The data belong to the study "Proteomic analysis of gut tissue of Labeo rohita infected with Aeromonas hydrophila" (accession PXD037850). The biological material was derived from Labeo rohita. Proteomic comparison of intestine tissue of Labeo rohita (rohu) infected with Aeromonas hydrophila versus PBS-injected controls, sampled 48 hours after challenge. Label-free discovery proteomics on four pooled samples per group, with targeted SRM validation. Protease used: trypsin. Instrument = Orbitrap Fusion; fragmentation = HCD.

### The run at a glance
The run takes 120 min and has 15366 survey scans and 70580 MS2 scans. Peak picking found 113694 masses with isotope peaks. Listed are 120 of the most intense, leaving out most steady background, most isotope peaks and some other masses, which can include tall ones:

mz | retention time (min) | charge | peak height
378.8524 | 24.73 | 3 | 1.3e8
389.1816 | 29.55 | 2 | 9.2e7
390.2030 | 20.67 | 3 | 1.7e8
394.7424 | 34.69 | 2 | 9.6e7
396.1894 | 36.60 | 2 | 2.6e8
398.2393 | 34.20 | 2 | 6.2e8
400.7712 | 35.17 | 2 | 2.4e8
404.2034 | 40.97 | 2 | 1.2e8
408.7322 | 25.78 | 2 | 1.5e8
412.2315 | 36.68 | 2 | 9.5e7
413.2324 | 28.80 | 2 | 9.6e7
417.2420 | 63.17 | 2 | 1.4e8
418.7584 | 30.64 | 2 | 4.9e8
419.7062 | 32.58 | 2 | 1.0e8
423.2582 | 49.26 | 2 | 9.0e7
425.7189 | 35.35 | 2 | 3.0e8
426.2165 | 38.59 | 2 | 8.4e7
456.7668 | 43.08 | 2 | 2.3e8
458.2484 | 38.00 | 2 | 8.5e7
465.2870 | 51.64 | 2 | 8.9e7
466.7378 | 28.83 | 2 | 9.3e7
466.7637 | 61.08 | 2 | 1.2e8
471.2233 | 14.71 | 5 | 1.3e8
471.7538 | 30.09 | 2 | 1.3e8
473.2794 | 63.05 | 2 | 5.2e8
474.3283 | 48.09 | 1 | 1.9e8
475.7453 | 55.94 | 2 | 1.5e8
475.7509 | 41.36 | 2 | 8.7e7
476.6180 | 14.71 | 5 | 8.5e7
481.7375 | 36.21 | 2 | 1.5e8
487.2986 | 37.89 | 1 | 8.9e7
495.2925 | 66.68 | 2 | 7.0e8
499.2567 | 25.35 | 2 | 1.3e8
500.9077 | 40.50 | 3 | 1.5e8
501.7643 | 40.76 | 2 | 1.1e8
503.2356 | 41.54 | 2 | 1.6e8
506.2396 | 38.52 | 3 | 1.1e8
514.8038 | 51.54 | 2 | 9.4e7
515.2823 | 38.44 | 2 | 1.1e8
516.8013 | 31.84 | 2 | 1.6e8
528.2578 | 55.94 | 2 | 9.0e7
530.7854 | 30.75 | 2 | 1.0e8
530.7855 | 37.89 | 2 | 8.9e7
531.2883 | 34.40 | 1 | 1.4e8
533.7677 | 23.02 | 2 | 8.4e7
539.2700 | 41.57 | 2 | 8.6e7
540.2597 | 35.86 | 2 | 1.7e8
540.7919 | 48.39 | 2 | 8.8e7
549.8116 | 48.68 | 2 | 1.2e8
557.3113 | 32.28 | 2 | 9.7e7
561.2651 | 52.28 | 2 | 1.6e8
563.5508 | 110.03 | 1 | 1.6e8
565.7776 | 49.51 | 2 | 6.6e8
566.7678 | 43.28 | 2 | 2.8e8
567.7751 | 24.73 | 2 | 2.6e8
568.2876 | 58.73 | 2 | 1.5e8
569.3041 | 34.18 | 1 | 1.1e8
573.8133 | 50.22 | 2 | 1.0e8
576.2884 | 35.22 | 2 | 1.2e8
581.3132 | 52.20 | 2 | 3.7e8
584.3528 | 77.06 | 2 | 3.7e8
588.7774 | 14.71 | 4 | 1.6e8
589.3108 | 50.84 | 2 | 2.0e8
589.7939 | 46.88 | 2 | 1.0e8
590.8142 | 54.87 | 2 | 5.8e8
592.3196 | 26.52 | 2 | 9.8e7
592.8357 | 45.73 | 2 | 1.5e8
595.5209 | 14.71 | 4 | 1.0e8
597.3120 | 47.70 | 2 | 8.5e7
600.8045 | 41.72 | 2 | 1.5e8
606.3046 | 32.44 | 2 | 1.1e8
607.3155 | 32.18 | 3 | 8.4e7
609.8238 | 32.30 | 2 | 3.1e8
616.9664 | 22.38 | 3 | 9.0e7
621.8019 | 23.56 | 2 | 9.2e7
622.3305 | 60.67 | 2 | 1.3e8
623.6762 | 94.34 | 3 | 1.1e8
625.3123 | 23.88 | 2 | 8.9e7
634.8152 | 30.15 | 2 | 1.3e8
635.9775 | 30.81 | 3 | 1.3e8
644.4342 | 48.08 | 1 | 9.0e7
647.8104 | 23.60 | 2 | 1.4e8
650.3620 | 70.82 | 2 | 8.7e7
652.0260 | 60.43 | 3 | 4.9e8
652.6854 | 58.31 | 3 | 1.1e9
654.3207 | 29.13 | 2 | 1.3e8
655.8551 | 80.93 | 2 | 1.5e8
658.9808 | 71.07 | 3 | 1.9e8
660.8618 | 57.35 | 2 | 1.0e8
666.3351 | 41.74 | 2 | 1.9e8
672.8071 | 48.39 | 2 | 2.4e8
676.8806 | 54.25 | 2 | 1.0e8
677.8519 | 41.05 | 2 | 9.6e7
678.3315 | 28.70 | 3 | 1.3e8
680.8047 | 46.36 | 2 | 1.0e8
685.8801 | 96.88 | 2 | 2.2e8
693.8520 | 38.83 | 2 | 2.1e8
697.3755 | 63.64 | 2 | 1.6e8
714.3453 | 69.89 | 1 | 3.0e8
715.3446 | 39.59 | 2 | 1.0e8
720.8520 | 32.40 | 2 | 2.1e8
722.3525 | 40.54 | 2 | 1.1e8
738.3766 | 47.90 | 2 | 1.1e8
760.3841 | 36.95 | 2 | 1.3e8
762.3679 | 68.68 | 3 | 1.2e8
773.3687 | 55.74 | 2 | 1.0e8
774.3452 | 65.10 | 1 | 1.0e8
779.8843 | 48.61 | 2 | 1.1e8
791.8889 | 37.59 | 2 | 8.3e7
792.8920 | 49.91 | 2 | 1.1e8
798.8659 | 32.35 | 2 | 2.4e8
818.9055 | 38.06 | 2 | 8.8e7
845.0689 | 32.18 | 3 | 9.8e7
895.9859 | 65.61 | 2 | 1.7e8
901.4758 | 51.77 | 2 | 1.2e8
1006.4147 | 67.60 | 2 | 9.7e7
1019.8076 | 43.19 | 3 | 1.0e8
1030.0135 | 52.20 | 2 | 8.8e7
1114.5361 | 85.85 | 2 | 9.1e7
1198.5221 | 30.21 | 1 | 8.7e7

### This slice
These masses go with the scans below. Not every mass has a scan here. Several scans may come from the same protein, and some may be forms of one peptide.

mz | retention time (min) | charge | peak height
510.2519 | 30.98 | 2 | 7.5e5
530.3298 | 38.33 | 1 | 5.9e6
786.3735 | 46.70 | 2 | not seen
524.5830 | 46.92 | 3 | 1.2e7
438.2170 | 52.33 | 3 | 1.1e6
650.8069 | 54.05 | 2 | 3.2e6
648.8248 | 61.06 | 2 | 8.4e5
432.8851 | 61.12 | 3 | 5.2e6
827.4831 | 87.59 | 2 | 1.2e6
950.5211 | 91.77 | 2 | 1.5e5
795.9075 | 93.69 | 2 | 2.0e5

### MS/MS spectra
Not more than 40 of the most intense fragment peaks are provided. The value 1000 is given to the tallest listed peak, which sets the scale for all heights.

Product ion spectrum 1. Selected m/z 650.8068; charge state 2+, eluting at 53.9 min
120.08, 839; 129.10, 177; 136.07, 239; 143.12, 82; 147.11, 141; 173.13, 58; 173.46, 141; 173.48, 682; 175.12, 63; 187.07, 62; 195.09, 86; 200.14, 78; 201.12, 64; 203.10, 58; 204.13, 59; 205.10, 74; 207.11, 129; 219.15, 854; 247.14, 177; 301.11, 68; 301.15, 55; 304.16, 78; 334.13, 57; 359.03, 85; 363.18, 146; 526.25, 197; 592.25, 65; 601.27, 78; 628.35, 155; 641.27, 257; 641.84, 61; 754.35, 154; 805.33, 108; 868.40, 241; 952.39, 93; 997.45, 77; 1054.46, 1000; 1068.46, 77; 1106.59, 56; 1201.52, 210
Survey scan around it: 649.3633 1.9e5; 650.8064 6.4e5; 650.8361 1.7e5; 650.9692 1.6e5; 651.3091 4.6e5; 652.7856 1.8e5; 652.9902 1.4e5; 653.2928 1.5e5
Peaks accounted for: 147.11 -> y1; 363.18 -> y3; 526.25 -> y4; 641.27 -> y5; 754.35 -> y6; 868.40 -> y7; 997.45 -> y8; 1054.46 -> y9; 1201.52 -> y10; 601.27 -> y10^2+; 247.14 -> b2; 304.16 -> b3; 129.10 -> y1-18; 219.15 -> a2; 187.07 -> internal GE; 205.10 -> internal FG; 301.11 -> internal GEN; 334.13 -> internal FGE; 120.08 -> imm. F; 136.07 -> imm. Y
Top hit: VFGENIDYSEK
Match probability: 0.99

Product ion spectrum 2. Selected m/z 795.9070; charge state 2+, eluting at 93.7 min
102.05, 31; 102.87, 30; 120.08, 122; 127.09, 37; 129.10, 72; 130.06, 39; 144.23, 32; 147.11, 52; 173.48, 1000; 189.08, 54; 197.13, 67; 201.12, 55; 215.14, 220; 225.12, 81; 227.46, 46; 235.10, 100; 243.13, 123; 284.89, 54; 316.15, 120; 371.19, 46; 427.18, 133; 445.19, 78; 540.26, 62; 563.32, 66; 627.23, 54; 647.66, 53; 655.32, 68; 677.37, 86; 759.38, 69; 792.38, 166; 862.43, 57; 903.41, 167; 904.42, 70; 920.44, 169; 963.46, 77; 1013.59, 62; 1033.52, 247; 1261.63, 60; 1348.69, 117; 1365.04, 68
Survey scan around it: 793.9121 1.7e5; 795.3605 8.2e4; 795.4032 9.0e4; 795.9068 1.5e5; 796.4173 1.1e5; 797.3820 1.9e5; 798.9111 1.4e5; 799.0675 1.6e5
Peaks accounted for: 147.11 -> y1; 677.37 -> y6; 792.38 -> y7; 920.44 -> y8; 1033.52 -> y9; 1261.63 -> y11; 1348.69 -> y12; 243.13 -> b2; 445.19 -> b4; 129.10 -> y1-18; 903.41 -> y8-17; 225.12 -> b2-18; 427.18 -> b4-18; 540.26 -> b5-18; 102.05 -> a1; 215.14 -> a2; 201.12 -> internal LS; 316.15 -> internal LSD
Top hit: ELSDLLQDGLC[Carbamidomethyl]SLK
Match probability: 0.99

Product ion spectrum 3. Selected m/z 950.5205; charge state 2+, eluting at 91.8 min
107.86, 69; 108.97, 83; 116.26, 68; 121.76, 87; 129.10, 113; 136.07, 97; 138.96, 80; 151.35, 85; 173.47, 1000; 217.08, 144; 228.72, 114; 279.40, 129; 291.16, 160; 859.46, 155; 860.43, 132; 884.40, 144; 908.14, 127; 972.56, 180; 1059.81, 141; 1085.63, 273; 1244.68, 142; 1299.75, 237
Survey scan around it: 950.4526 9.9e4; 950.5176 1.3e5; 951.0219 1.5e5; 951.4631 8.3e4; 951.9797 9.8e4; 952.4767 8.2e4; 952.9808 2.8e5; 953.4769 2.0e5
Peaks accounted for: 291.16 -> y3; 859.46 -> y9; 972.56 -> y10; 1085.63 -> y11; 1299.75 -> y13; 217.08 -> b2; 129.10 -> y1-18
Top hit: SEIGDVTILINNAGIVSGK
Match probability: 0.90

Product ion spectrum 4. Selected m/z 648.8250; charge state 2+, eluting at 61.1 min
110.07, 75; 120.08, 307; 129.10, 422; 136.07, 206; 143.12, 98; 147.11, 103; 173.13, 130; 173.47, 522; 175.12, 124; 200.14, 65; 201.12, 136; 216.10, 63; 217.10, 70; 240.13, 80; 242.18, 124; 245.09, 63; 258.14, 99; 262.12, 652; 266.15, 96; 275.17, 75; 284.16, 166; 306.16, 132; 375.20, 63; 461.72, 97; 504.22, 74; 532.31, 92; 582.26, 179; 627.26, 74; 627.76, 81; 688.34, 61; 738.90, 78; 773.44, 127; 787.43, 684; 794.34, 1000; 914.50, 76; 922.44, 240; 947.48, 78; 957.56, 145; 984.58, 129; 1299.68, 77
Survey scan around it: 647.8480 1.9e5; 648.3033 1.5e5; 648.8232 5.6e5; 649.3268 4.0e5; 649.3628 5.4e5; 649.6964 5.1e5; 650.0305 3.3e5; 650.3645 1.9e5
Peaks accounted for: 175.12 -> y1; 306.16 -> y2; 582.26 -> y4; 794.34 -> y6; 922.44 -> y7; 461.72 -> y7^2+; 262.12 -> b2; 375.20 -> b3; 245.09 -> b2-17; 120.08 -> imm. F
Top hit: FNIKPDFEMR
Match probability: 0.99

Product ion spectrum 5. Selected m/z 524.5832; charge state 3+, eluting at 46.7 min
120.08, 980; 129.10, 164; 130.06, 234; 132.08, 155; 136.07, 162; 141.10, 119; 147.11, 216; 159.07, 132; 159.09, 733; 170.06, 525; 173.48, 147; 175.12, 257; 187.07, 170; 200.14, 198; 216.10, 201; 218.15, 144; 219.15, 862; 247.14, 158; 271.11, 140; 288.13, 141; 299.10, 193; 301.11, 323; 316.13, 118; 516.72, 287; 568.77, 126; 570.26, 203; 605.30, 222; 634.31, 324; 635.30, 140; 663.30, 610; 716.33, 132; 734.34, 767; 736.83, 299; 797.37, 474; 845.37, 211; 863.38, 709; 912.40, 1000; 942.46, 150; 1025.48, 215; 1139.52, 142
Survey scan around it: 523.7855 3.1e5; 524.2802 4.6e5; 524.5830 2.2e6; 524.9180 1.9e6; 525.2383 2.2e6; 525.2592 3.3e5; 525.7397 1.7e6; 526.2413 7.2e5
Against scan 1, this peptide measures about 271.13 Da heavier. Recurring here: scan 1's b2. Shifted by that mass: scan 1's y3 to 634.31 (y5 here), y4 to 797.37 (y6 here), y5 to 912.40 (y7 here), y6 to 1025.48 (y8 here), y7 to 1139.52 (y9 here).
Peaks accounted for: 175.12 -> y1; 634.31 -> y5; 797.37 -> y6; 912.40 -> y7; 1025.48 -> y8; 1139.52 -> y9; 570.26 -> y9^2+; 663.30 -> y11^2+; 736.83 -> y12^2+; 247.14 -> b2; 219.15 -> a2; 159.07 -> internal GE-28; 187.07 -> internal GE; 301.11 -> internal GEN; 120.08 -> imm. F; 136.07 -> imm. Y
Top hit: VFGENIDYSEKDR
Match probability: 0.99

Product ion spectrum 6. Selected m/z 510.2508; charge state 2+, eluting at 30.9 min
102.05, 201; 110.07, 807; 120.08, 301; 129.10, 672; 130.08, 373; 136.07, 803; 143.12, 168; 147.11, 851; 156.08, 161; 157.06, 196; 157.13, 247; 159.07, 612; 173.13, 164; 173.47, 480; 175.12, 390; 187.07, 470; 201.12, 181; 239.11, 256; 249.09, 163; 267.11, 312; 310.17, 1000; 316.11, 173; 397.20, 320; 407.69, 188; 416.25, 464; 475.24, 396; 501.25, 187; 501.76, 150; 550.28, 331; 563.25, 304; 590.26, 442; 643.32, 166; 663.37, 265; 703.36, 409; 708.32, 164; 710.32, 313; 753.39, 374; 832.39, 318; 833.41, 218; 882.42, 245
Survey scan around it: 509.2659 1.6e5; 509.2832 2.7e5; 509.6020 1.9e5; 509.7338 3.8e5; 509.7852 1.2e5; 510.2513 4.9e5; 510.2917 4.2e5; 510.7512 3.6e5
Peaks accounted for: 147.11 -> y1; 310.17 -> y2; 753.39 -> y7; 882.42 -> y8; 267.11 -> b2; 563.25 -> b6; 710.32 -> b7; 129.10 -> y1-18; 130.08 -> y1-17; 249.09 -> b2-18; 239.11 -> a2; 102.05 -> imm. E; 110.07 -> imm. H; 120.08 -> imm. F; 136.07 -> imm. Y
Top hit: HEGPAAFYK
Match probability: 0.99
Looks chimeric with: DAELDHYR (2+, m/z 509.73): 175.12 -> y1; 187.07 -> b2; 316.11 -> b3; 475.24 -> y3; 590.26 -> y4; 832.39 -> y6

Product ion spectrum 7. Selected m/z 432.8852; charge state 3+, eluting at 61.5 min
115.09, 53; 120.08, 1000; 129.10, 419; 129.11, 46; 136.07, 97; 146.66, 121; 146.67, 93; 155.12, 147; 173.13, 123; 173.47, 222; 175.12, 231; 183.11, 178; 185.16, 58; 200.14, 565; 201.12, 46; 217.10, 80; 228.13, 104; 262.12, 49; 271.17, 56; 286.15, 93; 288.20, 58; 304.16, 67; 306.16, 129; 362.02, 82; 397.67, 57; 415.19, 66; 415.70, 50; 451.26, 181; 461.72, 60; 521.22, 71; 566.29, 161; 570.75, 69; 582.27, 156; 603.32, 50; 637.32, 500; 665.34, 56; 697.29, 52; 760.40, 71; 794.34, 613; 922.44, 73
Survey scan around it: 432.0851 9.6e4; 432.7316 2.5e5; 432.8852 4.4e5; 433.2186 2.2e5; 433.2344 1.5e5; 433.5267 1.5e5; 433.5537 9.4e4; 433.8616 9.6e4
The same neutral mass as scan 4, in a different charge state and at about the same time. Shared peaks include scan 4's b2, y1, y2, y4, y6, y7 and y7^2+.
Peaks accounted for: 175.12 -> y1; 306.16 -> y2; 582.27 -> y4; 697.29 -> y5; 794.34 -> y6; 397.67 -> y6^2+; 922.44 -> y7; 461.72 -> y7^2+; 262.12 -> b2; 200.14 -> internal NI-28; 228.13 -> internal NI; 120.08 -> imm. F; 129.11 -> imm. R
Top hit: FNIKPDFEMR
Match probability: 0.99

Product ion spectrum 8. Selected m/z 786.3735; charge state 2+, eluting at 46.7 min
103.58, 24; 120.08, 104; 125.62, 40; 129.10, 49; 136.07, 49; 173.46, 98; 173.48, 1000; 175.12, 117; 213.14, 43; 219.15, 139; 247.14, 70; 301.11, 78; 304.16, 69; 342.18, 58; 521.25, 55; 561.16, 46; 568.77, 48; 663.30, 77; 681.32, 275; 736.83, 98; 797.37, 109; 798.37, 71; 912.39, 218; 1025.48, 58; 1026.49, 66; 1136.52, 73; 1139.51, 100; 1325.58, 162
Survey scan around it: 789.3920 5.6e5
Same neutral mass as scan 5, in a different charge state and at about the same time. Recurring here: that scan's b2, y1, y6, y7, y8, y9, y11^2+ and y12^2+.
Peaks accounted for: 175.12 -> y1; 797.37 -> y6; 912.39 -> y7; 1025.48 -> y8; 1139.51 -> y9; 1325.58 -> y11; 663.30 -> y11^2+; 736.83 -> y12^2+; 247.14 -> b2; 304.16 -> b3; 219.15 -> a2; 301.11 -> internal GEN; 120.08 -> imm. F; 136.07 -> imm. Y; 1026.49 -> y8 isotope
Top hit: VFGENIDYSEKDR
Match probability: 0.99

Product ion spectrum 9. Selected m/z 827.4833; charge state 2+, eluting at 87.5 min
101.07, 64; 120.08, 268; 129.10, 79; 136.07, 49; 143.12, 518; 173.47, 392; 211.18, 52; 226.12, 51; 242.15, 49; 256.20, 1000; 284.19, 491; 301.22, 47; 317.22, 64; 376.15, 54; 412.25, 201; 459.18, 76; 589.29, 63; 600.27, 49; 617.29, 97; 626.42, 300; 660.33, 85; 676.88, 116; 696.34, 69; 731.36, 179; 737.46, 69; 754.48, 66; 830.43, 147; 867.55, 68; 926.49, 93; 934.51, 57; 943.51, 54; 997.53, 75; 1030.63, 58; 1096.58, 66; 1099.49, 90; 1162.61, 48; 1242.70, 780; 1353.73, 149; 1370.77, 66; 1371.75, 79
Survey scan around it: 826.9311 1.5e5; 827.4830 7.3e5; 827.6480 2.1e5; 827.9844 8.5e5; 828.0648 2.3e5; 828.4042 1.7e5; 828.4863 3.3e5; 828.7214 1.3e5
Peaks accounted for: 317.22 -> y3; 626.42 -> y6; 754.48 -> y7; 1030.63 -> y9; 1242.70 -> y11; 1370.77 -> y12; 284.19 -> b2; 412.25 -> b3; 129.10 -> y1-18; 737.46 -> y7-17; 1353.73 -> y12-17; 676.88 -> y12-18^2+; 143.12 -> a1; 256.20 -> a2; 226.12 -> internal QP; 242.15 -> internal LQ; 376.15 -> internal PDY; 617.29 -> internal PDYLQ; 101.07 -> imm. Q; 136.07 -> imm. Y
Top hit: [Carbamidomethyl]-LLQPDYLQPLVAVK
Match probability: 0.70

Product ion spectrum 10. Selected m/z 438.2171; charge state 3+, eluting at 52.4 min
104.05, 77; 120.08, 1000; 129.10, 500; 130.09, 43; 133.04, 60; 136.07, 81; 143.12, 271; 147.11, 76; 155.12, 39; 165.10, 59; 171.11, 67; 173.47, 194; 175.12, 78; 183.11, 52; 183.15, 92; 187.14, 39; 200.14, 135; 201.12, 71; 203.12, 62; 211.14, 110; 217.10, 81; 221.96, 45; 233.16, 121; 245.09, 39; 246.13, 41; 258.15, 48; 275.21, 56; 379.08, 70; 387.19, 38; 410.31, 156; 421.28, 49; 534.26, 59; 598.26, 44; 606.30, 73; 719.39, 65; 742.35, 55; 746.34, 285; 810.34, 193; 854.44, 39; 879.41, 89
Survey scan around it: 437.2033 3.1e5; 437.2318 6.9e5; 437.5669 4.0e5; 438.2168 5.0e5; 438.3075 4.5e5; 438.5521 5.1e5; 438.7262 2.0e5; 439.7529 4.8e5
Against scan 4, the neutral mass is about 15.99 Da heavier. The peaks in common include scan 4's y1. Moved by the same mass: scan 4's y4 to 598.26, y6 to 810.34.
Peaks accounted for: 175.12 -> y1; 598.26 -> y4; 810.34 -> y6; 217.10 -> y3-18^2+; 534.26 -> y4-64; 245.09 -> b2-17; 104.05 -> imm. M; 120.08 -> imm. F
Top hit: FNIKPDFEM[Oxidation]R
Match probability: 0.90

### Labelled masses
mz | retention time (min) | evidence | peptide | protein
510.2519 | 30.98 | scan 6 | HEGPAAFYK | Phosphatidylinositol 4-kinase alpha (A0A498N0U4)
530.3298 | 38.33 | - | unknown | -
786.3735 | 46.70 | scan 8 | VFGENIDYSEKDR | Sodium/potassium-transporting ATPase subunit beta (A0ABQ8ML33)
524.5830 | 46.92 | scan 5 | VFGENIDYSEKDR | Sodium/potassium-transporting ATPase subunit beta (A0ABQ8ML33)
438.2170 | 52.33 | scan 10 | FNIKPDFEM[Oxidation]R | Sodium/potassium-transporting ATPase subunit beta (A0ABQ8ML33)
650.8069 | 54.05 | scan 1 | VFGENIDYSEK | Sodium/potassium-transporting ATPase subunit beta (A0ABQ8ML33)
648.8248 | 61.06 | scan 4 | FNIKPDFEMR | Sodium/potassium-transporting ATPase subunit beta (A0ABQ8ML33)
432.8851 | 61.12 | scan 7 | FNIKPDFEMR | Sodium/potassium-transporting ATPase subunit beta (A0ABQ8ML33)
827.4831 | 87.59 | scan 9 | [Carbamidomethyl]-LLQPDYLQPLVAVK (uncertain) | Sodium/potassium-transporting ATPase subunit beta (A0ABQ8ML33), if the peptide is right
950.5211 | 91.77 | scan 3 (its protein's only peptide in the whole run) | SEIGDVTILINNAGIVSGK | Epidermal retinol dehydrogenase 2-like protein (A0A498M8Z9) (rests on one peptide)
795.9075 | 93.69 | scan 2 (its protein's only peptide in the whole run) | ELSDLLQDGLC[Carbamidomethyl]SLK | Ribonuclease inhibitor (A0ABQ8LJH9) (rests on one peptide)

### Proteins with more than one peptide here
- Scans 1, 4, 5, 7, 8 and 10: 3 peptides of Sodium/potassium-transporting ATPase subunit beta (H4Q32_012121, A0ABQ8ML33). These scans cover residues 238-247 and 252-264 of its 277 residues. Scan 9 may belong here too.